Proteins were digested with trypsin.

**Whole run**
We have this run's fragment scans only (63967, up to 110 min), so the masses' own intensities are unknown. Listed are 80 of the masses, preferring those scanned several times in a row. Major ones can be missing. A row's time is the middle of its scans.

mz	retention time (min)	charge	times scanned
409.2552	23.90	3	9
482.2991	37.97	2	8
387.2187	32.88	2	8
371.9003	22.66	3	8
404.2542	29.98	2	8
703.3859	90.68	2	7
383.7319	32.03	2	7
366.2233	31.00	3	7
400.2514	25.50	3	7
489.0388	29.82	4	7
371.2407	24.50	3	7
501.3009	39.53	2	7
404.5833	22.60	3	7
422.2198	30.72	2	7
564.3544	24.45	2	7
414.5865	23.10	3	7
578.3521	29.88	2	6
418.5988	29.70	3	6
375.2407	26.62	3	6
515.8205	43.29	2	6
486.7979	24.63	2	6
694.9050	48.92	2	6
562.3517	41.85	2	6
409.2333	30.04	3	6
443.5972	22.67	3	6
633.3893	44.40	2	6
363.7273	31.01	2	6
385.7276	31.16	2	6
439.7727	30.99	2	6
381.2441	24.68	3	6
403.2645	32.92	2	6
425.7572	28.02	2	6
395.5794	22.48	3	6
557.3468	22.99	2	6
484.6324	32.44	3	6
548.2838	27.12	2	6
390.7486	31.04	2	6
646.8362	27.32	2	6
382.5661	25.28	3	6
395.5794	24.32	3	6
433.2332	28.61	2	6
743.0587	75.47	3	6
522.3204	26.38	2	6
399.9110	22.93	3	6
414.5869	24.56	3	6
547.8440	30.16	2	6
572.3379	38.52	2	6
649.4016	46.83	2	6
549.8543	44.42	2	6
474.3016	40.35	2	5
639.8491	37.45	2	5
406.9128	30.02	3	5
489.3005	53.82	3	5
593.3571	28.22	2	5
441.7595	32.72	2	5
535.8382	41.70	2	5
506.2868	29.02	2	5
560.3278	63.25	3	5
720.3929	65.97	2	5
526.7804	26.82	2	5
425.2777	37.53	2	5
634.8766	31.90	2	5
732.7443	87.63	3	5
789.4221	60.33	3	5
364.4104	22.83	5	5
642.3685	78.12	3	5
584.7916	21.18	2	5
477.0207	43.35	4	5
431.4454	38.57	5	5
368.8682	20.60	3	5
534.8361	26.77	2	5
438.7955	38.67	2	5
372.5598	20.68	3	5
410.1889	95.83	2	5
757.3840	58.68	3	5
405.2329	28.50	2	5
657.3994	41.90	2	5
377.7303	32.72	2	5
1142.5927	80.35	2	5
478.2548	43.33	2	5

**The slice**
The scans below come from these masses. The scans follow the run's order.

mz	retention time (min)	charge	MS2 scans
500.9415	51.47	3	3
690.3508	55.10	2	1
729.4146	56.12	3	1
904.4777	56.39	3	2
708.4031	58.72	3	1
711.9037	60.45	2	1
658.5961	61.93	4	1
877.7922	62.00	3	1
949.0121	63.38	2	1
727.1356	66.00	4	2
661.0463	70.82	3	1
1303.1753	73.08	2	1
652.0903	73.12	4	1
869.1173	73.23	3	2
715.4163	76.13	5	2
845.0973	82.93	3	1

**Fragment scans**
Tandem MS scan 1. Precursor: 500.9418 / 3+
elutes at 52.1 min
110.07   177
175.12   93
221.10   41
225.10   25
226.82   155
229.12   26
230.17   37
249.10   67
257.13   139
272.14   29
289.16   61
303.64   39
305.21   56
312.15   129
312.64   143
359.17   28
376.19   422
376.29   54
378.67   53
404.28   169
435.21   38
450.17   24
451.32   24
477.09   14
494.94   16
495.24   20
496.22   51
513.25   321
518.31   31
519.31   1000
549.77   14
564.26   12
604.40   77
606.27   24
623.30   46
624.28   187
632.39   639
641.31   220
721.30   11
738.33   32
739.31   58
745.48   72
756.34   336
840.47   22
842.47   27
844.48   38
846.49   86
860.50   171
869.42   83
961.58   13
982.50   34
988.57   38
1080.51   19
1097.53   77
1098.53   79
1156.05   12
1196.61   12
Candidate: [TMTpro]-VDLLN[Deamidated]QHSNR (99%)
Interpreted peaks: Imm-H = 110.07, y1 = 175.12, int(HS) = 225.10, int(DL) = 229.12, y4^2 = 257.13, y2-NH3 = 272.14, y2 = 289.16, intact tag = 305.21, y5-H2O^2 = 312.15, y5-NH3^2 = 312.64, y3-NH3 = 359.17, y3 = 376.19, a1 = 376.29, y6^2 = 378.67, b1 = 404.28, y7^2 = 435.21, precursor-H2O^3 = 494.94, y4-H2O = 495.24, y4-NH3 = 496.22, y4 = 513.25, b2 = 519.31, a3 = 604.40, y5-H2O = 623.30, y5-NH3 = 624.28, b3 = 632.39, y5 = 641.31, y6-H2O = 738.33, y6-NH3 = 739.31, b4 = 745.48, y6 = 756.34, b5 = 860.50, y7 = 869.42, y8 = 982.50, b6 = 988.57, y9-NH3 = 1080.51, y9 = 1097.53, y9 M+1 = 1098.53

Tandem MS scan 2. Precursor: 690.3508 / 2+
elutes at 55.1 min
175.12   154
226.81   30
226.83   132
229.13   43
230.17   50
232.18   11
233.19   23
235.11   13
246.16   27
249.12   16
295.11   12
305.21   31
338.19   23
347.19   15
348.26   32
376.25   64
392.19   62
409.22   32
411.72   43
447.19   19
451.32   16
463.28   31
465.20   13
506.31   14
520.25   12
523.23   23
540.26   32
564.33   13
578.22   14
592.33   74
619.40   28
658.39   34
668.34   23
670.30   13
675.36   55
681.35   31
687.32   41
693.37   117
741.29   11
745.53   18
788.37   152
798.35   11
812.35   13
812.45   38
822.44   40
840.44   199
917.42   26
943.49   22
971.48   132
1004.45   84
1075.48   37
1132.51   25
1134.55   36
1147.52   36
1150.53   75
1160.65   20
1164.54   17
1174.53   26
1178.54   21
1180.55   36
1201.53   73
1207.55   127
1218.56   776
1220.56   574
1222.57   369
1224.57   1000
Candidate: [TMTpro]-ASETFMYAR (99%)
Interpreted peaks: y1 = 175.12, y2-NH3 = 229.13, y2 = 246.16, intact tag = 305.21, a1 = 348.26, b1 = 376.25, y3-NH3 = 392.19, y3 = 409.22, b2 = 463.28, int(SETF) = 465.20, y4-NH3 = 523.23, y4 = 540.26, a3 = 564.33, b3 = 592.33, y5-NH3 = 670.30, b4-H2O = 675.36, precursor-H2O^2 = 681.35, y5 = 687.32, b4 = 693.37, y6 = 788.37, a5 = 812.45, b5-H2O = 822.44, b5 = 840.44, y7 = 917.42, a6 = 943.49, b6 = 971.48, y8 = 1004.45, b7 = 1134.55

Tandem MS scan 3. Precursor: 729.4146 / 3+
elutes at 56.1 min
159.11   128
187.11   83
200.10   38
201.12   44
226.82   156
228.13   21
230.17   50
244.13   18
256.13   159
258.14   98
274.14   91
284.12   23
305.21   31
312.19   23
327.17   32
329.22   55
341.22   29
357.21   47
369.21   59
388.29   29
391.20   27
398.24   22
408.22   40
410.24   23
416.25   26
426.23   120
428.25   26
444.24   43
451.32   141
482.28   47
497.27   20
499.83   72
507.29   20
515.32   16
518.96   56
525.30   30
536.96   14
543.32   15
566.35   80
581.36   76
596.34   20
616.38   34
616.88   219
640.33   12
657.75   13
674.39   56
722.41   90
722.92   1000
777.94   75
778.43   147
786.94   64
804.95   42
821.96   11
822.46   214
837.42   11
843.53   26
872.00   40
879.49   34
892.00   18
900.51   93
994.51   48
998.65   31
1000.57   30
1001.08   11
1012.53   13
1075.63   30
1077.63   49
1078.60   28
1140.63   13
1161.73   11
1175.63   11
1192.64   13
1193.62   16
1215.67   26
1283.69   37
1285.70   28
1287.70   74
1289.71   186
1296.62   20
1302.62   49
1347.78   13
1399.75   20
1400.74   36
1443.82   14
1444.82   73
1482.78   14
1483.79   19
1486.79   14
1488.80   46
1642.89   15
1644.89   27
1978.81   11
Candidate: SVSLGVAQPDAYK[TMTpro]DK[TMTpro] (99%)
Interpreted peaks: a2 = 159.11, b2 = 187.11, int(AQ) = 200.10, int(SL) = 201.12, int(GVA) = 228.13, b3-H2O = 256.13, int(SLG) = 258.14, b3 = 274.14, int(PDA) = 284.12, intact tag = 305.21, int(LGVA) = 341.22, int(VSLG) = 357.21, b4-H2O = 369.21, a5 = 416.25, b5-H2O = 426.23, b5 = 444.24, y1 = 451.32, y3^2 = 499.83, a6 = 515.32, b6-H2O = 525.30, b6 = 543.32, y2 = 566.35, y4^2 = 581.36, b7-H2O = 596.34, y5^2 = 616.88, y6^2 = 674.39, y7^2 = 722.92, y8-H2O^2 = 777.94, y8-NH3^2 = 778.43, y8^2 = 786.94, y9^2 = 822.46, y10^2 = 872.00, int(PDAYK[TMTpro]) = 879.49, y11-NH3^2 = 892.00, y11^2 = 900.51, int(PDAYK[TMTpro]D) = 994.51, y3 = 998.65, y13^2 = 1000.57, y6 = 1347.78, y7 = 1444.82

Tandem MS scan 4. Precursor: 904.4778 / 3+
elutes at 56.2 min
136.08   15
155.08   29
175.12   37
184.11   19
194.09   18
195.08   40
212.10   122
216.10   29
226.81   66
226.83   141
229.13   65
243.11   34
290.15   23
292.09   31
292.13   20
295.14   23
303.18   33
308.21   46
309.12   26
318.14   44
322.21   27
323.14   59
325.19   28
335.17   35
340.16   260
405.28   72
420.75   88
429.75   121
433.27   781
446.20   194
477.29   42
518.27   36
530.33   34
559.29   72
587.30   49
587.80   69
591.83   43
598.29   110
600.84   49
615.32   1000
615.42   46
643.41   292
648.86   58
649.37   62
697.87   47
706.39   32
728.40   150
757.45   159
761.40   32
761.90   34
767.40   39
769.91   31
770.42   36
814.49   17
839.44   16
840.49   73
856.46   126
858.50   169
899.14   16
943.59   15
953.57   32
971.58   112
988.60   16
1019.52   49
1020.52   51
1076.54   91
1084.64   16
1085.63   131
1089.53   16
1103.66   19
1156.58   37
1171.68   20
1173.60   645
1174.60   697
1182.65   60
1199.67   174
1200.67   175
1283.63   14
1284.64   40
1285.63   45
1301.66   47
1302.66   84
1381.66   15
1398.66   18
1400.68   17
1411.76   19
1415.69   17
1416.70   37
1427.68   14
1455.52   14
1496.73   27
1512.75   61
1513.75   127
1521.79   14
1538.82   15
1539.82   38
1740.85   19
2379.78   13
Candidate: [TMTpro]-QPINTLNNPNQPGYQIPSQQR (99%)
Interpreted peaks: Imm-Y = 136.08, int(PG) = 155.08, y1 = 175.12, int(NP-CO) = 184.11, int(NP) = 212.10, int(NT) = 216.10, int(NQ) = 243.11, int(YQ) = 292.13, y2 = 303.18, int(PGY) = 318.14, int(PIN) = 325.19, int(PNQ) = 340.16, a1 = 405.28, b1 = 433.27, int(QPGY) = 446.20, y4 = 518.27, b2 = 530.33, int(PGYQI) = 559.29, y10^2 = 587.30, y10^2 M+1 = 587.80, y5-NH3 = 598.29, y5 = 615.32, a3 = 615.42, b3 = 643.41, y6 = 728.40, b4 = 757.45, y7-NH3 = 839.44, b5-H2O = 840.49, y7 = 856.46, b5 = 858.50, b6-H2O = 953.57, b6 = 971.58, y8 = 1019.52, y8 M+1 = 1020.52, y9 = 1076.54, b7 = 1085.63, y10-NH3 = 1156.58, a8 = 1171.68, y10 = 1173.60, y10 M+1 = 1174.60, b8-NH3 = 1182.65, b8 = 1199.67, b8 M+1 = 1200.67, y11-NH3 = 1284.64, y11-NH3 M+1 = 1285.63, y11 = 1301.66, y12-NH3 = 1398.66, y12 = 1415.69, y13 = 1512.75, b11-NH3 = 1521.79, b11 = 1538.82, y15 = 1740.85

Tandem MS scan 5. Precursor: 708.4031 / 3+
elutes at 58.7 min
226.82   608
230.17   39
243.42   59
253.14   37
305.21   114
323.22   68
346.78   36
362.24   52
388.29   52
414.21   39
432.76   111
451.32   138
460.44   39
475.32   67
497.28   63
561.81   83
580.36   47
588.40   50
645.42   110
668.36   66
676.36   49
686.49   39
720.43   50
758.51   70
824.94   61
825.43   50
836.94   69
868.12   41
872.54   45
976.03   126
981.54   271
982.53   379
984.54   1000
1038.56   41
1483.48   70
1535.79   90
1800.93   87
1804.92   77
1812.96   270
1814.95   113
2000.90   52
Candidate: [TMTpro]-GILGINEEEQREK[TMTpro] (99%)
Interpreted peaks: intact tag = 305.21, b1 = 362.24, y4^2 = 432.76, y1 = 451.32, b2 = 475.32, y5^2 = 497.28, y6^2 = 561.81, y2 = 580.36, b3 = 588.40, b4 = 645.42, b5 = 758.51, y11^2 = 824.94, b12^2 = 836.94, b6 = 872.54, y10 = 1535.79

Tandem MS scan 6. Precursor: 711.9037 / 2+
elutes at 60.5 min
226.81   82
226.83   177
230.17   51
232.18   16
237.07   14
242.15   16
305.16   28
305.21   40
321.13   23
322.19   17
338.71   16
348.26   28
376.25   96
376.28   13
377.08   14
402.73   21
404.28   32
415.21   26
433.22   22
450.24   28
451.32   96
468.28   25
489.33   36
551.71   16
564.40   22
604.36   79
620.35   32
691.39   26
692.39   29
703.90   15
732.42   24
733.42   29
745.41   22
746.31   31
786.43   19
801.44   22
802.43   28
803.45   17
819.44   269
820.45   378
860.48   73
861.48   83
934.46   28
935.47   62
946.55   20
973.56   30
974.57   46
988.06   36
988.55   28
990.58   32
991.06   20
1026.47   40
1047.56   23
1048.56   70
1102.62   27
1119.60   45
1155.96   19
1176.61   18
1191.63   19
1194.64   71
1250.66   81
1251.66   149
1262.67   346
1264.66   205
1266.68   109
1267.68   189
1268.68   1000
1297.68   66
Candidate: [TMTpro]-AIDQAGIQFR (99%)
Interpreted peaks: y2-NH3 = 305.16, intact tag = 305.21, y2 = 322.19, a1 = 348.26, b1 = 376.25, y3-NH3 = 433.22, y3 = 450.24, b2 = 489.33, b3 = 604.36, y5 = 620.35, y6 = 691.39, b4 = 732.42, b5-NH3 = 786.43, y7-NH3 = 802.43, b5 = 803.45, y7 = 819.44, b6 = 860.48, y8 = 934.46, b7 = 973.56, y9 = 1047.56

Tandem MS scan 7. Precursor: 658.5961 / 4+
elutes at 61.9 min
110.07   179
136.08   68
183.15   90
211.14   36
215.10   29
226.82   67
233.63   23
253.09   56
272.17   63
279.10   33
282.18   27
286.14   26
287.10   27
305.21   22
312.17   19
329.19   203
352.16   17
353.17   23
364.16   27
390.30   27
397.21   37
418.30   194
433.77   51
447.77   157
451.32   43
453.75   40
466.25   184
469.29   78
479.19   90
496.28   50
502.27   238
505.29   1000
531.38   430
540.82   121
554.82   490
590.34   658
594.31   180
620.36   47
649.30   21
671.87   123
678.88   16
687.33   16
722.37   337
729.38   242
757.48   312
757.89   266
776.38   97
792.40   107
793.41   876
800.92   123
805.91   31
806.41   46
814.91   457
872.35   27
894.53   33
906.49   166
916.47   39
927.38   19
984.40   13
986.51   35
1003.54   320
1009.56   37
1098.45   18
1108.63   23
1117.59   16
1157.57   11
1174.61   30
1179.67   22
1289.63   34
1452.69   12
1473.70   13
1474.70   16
Candidate: [TMTpro]-LLPEHDVAYDGNPLAQQHGPR (99%)
Interpreted peaks: Imm-H = 110.07, Imm-Y = 136.08, int(LP-CO) = 183.15, int(LP) = 211.14, int(DV) = 215.10, y4^2 = 233.63, int(HD) = 253.09, y2 = 272.17, int(YD) = 279.10, int(PLA) = 282.18, int(DVA) = 286.14, int(DGN) = 287.10, intact tag = 305.21, y3-NH3 = 312.17, y3 = 329.19, int(HDV) = 352.16, y6-NH3^2 = 353.17, int(PEH) = 364.16, a1 = 390.30, y7^2 = 397.21, b1 = 418.30, b5^2 = 447.77, y8^2 = 453.75, y4 = 466.25, int(PEHD) = 479.19, b6-H2O^2 = 496.28, y9^2 = 502.27, b6^2 = 505.29, b2 = 531.38, b7^2 = 554.82, b8^2 = 590.34, y5 = 594.31, int(PEHDVA) = 649.30, b9^2 = 671.87, y6 = 722.37, b10^2 = 729.38, b4 = 757.48, b11^2 = 757.89, y7-NH3 = 776.38, y7 = 793.41, b12-H2O^2 = 805.91, b12-NH3^2 = 806.41, b12^2 = 814.91, b5 = 894.53, y8 = 906.49, y9-NH3 = 986.51, y9 = 1003.54, b6 = 1009.56, b7 = 1108.63, y10 = 1117.59, y11-NH3 = 1157.57, y11 = 1174.61, b8 = 1179.67, y12 = 1289.63, y13 = 1452.69

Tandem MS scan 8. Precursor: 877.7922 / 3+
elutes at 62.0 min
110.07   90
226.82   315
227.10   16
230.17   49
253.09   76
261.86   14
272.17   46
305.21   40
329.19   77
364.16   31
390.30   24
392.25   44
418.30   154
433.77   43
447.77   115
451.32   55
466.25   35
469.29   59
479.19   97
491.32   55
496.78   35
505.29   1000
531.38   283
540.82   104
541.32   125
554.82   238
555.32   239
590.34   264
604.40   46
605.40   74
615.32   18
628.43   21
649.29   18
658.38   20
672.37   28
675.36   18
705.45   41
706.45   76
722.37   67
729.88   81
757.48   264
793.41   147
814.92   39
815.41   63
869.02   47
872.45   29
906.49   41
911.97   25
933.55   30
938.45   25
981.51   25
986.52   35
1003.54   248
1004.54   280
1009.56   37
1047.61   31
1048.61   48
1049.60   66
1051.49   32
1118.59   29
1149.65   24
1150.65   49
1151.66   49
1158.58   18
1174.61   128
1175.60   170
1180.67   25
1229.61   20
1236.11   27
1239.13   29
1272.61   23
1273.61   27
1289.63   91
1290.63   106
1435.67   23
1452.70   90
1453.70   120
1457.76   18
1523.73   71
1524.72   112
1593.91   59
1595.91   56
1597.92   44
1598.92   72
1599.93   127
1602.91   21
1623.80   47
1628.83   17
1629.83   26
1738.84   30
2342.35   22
The same neutral mass as scan 7, at another charge and at about the same time. Recurring here: scan 7's y4, y6, y7, y8, y9, y11, y12 and y13.
Candidate: [TMTpro]-LLPEHDVAYDGNPLAQQHGPR (99%)
Interpreted peaks: Imm-H = 110.07, int(PE) = 227.10, int(HD) = 253.09, y2 = 272.17, intact tag = 305.21, y3 = 329.19, int(PEH) = 364.16, a1 = 390.30, b1 = 418.30, b5^2 = 447.77, y4 = 466.25, int(PEHD) = 479.19, b6^2 = 505.29, b2 = 531.38, b7^2 = 554.82, b7^2 M+1 = 555.32, b8^2 = 590.34, b3 = 628.43, int(PEHDVA) = 649.29, int(PLAQQH) = 675.36, y6 = 722.37, b4 = 757.48, y7 = 793.41, b12^2 = 814.92, y8 = 906.49, y9-NH3 = 986.52, y9 = 1003.54, y9 M+1 = 1004.54, b6 = 1009.56, y11 = 1174.61, y11 M+1 = 1175.60, y12-NH3 = 1272.61, y12-NH3 M+1 = 1273.61, y12 = 1289.63, y12 M+1 = 1290.63, y13-NH3 = 1435.67, y13 = 1452.70, y13 M+1 = 1453.70, b10 = 1457.76, y14 = 1523.73, y14 M+1 = 1524.72, b12 = 1628.83, b12 M+1 = 1629.83

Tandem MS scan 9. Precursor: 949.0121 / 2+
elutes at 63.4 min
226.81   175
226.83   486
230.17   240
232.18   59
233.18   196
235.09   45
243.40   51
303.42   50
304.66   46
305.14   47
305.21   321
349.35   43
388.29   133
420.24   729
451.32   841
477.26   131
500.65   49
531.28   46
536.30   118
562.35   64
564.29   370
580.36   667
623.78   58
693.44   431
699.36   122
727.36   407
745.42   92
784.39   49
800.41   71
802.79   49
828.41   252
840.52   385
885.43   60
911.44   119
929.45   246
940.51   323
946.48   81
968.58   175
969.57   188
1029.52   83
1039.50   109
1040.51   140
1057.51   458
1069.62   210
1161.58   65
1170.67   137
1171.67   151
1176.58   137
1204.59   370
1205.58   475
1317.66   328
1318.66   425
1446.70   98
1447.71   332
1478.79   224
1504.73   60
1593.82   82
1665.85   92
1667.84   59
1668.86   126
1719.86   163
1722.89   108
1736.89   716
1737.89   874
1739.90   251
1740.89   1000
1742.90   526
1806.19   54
Candidate: [TMTpro]-DGSYTTQFIEK[TMTpro] (99%)
Interpreted peaks: intact tag = 305.21, b1 = 420.24, y1 = 451.32, b2 = 477.26, a3 = 536.30, y2-H2O = 562.35, b3 = 564.29, y2 = 580.36, y3 = 693.44, a4 = 699.36, b4 = 727.36, a5 = 800.41, b5 = 828.41, y4 = 840.52, b6-H2O = 911.44, b6 = 929.45, precursor-NH3^2 = 940.51, y5 = 968.58, y5 M+1 = 969.57, a7 = 1029.52, b7-H2O = 1039.50, b7-H2O M+1 = 1040.51, b7 = 1057.51, y6 = 1069.62, y7 = 1170.67, y7 M+1 = 1171.67, a8 = 1176.58, b8 = 1204.59, b8 M+1 = 1205.58, b9 = 1317.66, b9 M+1 = 1318.66, b10 = 1446.70

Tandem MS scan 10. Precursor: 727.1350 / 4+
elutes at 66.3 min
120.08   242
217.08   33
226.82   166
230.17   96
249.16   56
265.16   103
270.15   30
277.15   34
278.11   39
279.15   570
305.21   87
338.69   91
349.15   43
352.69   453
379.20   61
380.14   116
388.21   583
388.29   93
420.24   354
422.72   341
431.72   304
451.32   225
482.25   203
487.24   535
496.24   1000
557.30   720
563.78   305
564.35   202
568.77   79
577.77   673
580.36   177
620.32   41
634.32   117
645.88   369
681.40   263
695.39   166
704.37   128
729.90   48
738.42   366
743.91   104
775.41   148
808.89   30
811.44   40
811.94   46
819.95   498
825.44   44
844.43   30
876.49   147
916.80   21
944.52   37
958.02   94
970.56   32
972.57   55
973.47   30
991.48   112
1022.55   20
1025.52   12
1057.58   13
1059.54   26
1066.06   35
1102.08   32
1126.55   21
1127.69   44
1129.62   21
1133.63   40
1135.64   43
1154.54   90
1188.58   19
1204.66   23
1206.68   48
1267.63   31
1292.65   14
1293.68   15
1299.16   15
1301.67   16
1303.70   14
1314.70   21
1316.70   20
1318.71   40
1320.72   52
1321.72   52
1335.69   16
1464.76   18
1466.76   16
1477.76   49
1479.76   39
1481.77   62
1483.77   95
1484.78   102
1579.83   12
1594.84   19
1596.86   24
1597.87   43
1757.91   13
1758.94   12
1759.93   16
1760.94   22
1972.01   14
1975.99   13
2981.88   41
Candidate: [TMTpro]-N[Deamidated]HFASEYIYNAYK[TMTpro]DEK[TMTpro] (99%)
Interpreted peaks: Imm-F = 120.08, int(SE) = 217.08, int(YI-CO) = 249.16, b2-H2O^2 = 270.15, int(YI) = 277.15, int(YN) = 278.11, b2^2 = 279.15, intact tag = 305.21, int(YNA) = 349.15, b3^2 = 352.69, b4-H2O^2 = 379.20, int(SEY) = 380.14, b4^2 = 388.21, b1 = 420.24, b5-H2O^2 = 422.72, b5^2 = 431.72, y1 = 451.32, b6-H2O^2 = 487.24, b6^2 = 496.24, b2 = 557.30, y4^2 = 564.35, b7-H2O^2 = 568.77, b7^2 = 577.77, y2 = 580.36, b8^2 = 634.32, y5^2 = 645.88, y6^2 = 681.40, y3 = 695.39, b3 = 704.37, y7-NH3^2 = 729.90, y7^2 = 738.42, b4 = 775.41, y8-NH3^2 = 811.44, y8-NH3^2 M+1 = 811.94, y8^2 = 819.95, b5-H2O = 844.43, y9^2 = 876.49, y10^2 = 958.02, b6-H2O = 973.47, b6 = 991.48, y11^2 = 1022.55, y12^2 = 1066.06, a7 = 1126.55, y4 = 1127.69, b7 = 1154.54, b8 = 1267.63

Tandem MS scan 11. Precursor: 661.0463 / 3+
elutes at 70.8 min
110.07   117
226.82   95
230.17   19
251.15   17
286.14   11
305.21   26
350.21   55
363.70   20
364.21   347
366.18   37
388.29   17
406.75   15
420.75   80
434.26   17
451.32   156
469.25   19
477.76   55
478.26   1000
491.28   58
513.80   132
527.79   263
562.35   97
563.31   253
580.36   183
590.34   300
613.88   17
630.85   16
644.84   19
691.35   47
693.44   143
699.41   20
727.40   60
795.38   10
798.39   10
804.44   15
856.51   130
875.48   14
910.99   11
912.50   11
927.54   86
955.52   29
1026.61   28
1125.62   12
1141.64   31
Candidate: [TMTpro]-EGVHLDVAYLEK[TMTpro] (99%)
Interpreted peaks: Imm-H = 110.07, int(HL) = 251.15, int(DVA) = 286.14, intact tag = 305.21, b4^2 = 364.21, int(HLD) = 366.18, b5^2 = 420.75, b1 = 434.26, y1 = 451.32, b6-H2O^2 = 469.25, b6^2 = 478.26, b2 = 491.28, b7^2 = 527.79, a3 = 562.35, b8^2 = 563.31, y2 = 580.36, b3 = 590.34, b9^2 = 644.84, y3 = 693.44, a4 = 699.41, b4 = 727.40, y4 = 856.51, y5 = 927.54, b6 = 955.52, y6 = 1026.61, b8 = 1125.62, y7 = 1141.64

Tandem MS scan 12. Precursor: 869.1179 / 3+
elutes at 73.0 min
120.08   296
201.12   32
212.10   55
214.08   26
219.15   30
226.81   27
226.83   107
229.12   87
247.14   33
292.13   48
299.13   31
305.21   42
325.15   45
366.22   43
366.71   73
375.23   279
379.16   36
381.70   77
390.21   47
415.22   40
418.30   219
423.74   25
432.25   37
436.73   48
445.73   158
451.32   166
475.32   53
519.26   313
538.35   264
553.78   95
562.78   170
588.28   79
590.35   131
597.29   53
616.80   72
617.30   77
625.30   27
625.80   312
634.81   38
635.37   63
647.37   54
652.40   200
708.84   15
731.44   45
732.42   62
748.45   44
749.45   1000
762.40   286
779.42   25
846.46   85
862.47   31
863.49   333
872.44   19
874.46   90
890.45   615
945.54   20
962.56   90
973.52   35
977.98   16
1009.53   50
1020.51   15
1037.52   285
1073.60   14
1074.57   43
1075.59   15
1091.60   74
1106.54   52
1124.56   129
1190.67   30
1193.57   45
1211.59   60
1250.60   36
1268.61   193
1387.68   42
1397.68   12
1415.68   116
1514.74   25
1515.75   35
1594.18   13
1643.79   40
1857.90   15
Candidate: [TMTpro]-IGDGDQFSSGFVEVNPNSK[TMTpro] (99%)
Interpreted peaks: Imm-F = 120.08, int(VE-CO) = 201.12, int(NP) = 212.10, int(FV-CO) = 219.15, int(VE) = 229.12, int(FV) = 247.14, int(SGF) = 292.13, int(PNS) = 299.13, intact tag = 305.21, y4-H2O^2 = 366.22, y4-NH3^2 = 366.71, y4^2 = 375.23, int(FSSG) = 379.16, b1 = 418.30, y5-NH3^2 = 423.74, y5^2 = 432.25, y1 = 451.32, b2 = 475.32, y2 = 538.35, b3 = 590.35, y3-NH3 = 635.37, b4 = 647.37, y3 = 652.40, y4-H2O = 731.44, y4-NH3 = 732.42, y4 = 749.45, b5 = 762.40, y5-NH3 = 846.46, y5 = 863.49, b6-H2O = 872.44, b6 = 890.45, y6-NH3 = 945.54, y6 = 962.56, a7 = 1009.53, b7 = 1037.52, y7-H2O = 1073.60, y7-NH3 = 1074.57, y7 = 1091.60, b8-H2O = 1106.54, b8 = 1124.56, y8 = 1190.67, b9-H2O = 1193.57, b9 = 1211.59, b10-H2O = 1250.60, b10 = 1268.61, a11 = 1387.68, b11 = 1415.68, b12 = 1514.74, b12 M+1 = 1515.75, b13 = 1643.79

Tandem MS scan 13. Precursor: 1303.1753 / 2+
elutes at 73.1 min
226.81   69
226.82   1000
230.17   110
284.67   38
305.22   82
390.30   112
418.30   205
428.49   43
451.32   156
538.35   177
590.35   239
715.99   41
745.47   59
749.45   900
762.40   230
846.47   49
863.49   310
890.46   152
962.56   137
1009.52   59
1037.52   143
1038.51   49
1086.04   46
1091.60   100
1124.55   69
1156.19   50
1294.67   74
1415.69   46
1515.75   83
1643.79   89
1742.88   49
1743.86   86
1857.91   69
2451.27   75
The same neutral mass as scan 12, in a different charge state and at about the same time. The peaks in common include that scan's b11, b13, y1, y2, y4, y5, y6 and y7.
Candidate: [TMTpro]-IGDGDQFSSGFVEVNPNSK[TMTpro] (99%)
Interpreted peaks: intact tag = 305.22, a1 = 390.30, b1 = 418.30, y1 = 451.32, y2 = 538.35, b3 = 590.35, y4 = 749.45, b5 = 762.40, y5-NH3 = 846.47, y5 = 863.49, b6 = 890.46, y6 = 962.56, a7 = 1009.52, b7 = 1037.52, y7 = 1091.60, b8 = 1124.55, precursor-NH3^2 = 1294.67, b11 = 1415.69, b13 = 1643.79

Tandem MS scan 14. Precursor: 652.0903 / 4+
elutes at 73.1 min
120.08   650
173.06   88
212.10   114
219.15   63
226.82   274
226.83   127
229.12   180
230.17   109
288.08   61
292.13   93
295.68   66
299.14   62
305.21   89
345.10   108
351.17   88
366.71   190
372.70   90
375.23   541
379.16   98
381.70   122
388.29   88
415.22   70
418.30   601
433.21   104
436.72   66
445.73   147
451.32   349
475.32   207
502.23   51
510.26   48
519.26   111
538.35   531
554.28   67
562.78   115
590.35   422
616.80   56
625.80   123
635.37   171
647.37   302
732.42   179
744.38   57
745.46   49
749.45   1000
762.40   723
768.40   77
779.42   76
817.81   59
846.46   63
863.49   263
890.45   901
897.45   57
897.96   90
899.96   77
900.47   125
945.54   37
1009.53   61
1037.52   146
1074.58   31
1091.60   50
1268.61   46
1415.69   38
Same neutral mass as scan 12, in a different charge state and at about the same time. Recurring here: that scan's b10, b11, y1, y2, y4, y4^2, y5 and y7.
Candidate: [TMTpro]-IGDGDQFSSGFVEVNPNSK[TMTpro] (99%)
Interpreted peaks: Imm-F = 120.08, int(GD) = 173.06, int(NP) = 212.10, int(VE) = 229.12, int(DGD) = 288.08, int(SGF) = 292.13, int(PNS) = 299.14, intact tag = 305.21, int(GDGD) = 345.10, y4-NH3^2 = 366.71, y4^2 = 375.23, int(FSSG) = 379.16, b1 = 418.30, int(GFVE) = 433.21, y1 = 451.32, b2 = 475.32, y2 = 538.35, b3 = 590.35, y3-NH3 = 635.37, b4 = 647.37, y4-NH3 = 732.42, b5-H2O = 744.38, y4 = 749.45, b5 = 762.40, y5-NH3 = 846.46, y5 = 863.49, b6 = 890.45, a7 = 1009.53, b7 = 1037.52, y7-NH3 = 1074.58, y7 = 1091.60, b10 = 1268.61, b11 = 1415.69

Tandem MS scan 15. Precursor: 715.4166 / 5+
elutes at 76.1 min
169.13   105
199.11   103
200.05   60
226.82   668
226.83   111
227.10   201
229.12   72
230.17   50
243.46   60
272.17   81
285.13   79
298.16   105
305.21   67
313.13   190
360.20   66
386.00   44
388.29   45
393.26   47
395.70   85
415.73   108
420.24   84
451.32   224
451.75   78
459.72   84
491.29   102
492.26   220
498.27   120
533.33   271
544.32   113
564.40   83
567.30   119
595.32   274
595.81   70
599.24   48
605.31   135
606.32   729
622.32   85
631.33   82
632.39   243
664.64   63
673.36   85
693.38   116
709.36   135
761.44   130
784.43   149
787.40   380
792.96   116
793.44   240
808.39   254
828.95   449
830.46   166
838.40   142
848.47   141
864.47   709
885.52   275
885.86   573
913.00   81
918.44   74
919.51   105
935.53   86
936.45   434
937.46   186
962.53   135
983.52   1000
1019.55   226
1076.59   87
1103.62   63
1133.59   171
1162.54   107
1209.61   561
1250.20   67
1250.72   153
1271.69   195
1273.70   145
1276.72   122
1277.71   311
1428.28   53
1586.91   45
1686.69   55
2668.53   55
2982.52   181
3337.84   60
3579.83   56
Candidate: [TMTpro]-DLVESAPAALK[TMTpro]EGVSK[TMTpro]DDAEALK[TMTpro] (90%)
Interpreted peaks: intact tag = 305.21, b1 = 420.24, y1 = 451.32, b2 = 533.33, y2 = 564.40, b3 = 632.39, b4 = 761.44, y9^2 = 792.96, b5-H2O = 830.46, b5 = 848.47, y17^3 = 885.52, y17^3 M+1 = 885.86, b6 = 919.51, y12^2 = 935.53, b10 = 1271.69

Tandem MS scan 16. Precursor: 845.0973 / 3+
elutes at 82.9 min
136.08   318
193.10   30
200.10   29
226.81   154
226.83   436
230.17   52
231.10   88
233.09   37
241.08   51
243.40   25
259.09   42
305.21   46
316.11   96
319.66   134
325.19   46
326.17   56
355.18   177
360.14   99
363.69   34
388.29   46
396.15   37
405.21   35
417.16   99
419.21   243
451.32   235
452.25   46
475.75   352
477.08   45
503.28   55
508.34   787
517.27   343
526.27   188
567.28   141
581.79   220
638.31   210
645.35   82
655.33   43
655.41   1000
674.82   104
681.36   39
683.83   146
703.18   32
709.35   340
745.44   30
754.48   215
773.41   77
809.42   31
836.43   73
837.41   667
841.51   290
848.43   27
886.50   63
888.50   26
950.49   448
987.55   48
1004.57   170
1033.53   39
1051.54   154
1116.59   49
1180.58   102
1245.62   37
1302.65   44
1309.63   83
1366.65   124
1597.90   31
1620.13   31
Candidate: [TMTpro]-M[Oxidation]DAAQLTEEGYYSVFGK[TMTpro] (99%)
Interpreted peaks: Imm-Y = 136.08, int(AQ) = 200.10, int(TE) = 231.10, int(EE-H2O) = 241.08, int(EE) = 259.09, intact tag = 305.21, int(EEG) = 316.11, int(TEE) = 360.14, int(TEEG) = 417.16, y1 = 451.32, b1 = 452.25, b2-CH4SO = 503.28, y2 = 508.34, b2 = 567.28, b3 = 638.31, b4-CH4SO = 645.35, y3 = 655.41, a4 = 681.36, b4 = 709.35, y4 = 754.48, b5-CH4SO = 773.41, a5 = 809.42, b5 = 837.41, y5 = 841.51, b6-CH4SO = 886.50, b6 = 950.49, y6-NH3 = 987.55, y6 = 1004.57, b7-H2O = 1033.53, b7 = 1051.54, b8 = 1180.58, b9-CH4SO = 1245.62, b10-CH4SO = 1302.65, b9 = 1309.63, b10 = 1366.65

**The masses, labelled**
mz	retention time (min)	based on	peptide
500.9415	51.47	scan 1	[TMTpro]-VDLLN[Deamidated]QHSNR
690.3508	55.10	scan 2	[TMTpro]-ASETFMYAR
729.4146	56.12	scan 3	SVSLGVAQPDAYK[TMTpro]DK[TMTpro]
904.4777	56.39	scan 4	[TMTpro]-QPINTLNNPNQPGYQIPSQQR
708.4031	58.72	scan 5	[TMTpro]-GILGINEEEQREK[TMTpro]
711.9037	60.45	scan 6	[TMTpro]-AIDQAGIQFR
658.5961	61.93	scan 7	[TMTpro]-LLPEHDVAYDGNPLAQQHGPR
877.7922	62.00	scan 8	[TMTpro]-LLPEHDVAYDGNPLAQQHGPR
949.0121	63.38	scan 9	[TMTpro]-DGSYTTQFIEK[TMTpro]
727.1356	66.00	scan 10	[TMTpro]-N[Deamidated]HFASEYIYNAYK[TMTpro]DEK[TMTpro]
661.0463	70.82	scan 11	[TMTpro]-EGVHLDVAYLEK[TMTpro]
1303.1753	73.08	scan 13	[TMTpro]-IGDGDQFSSGFVEVNPNSK[TMTpro]
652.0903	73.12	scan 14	[TMTpro]-IGDGDQFSSGFVEVNPNSK[TMTpro]
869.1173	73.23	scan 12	[TMTpro]-IGDGDQFSSGFVEVNPNSK[TMTpro]
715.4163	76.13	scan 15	[TMTpro]-DLVESAPAALK[TMTpro]EGVSK[TMTpro]DDAEALK[TMTpro]
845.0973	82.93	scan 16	[TMTpro]-M[Oxidation]DAAQLTEEGYYSVFGK[TMTpro]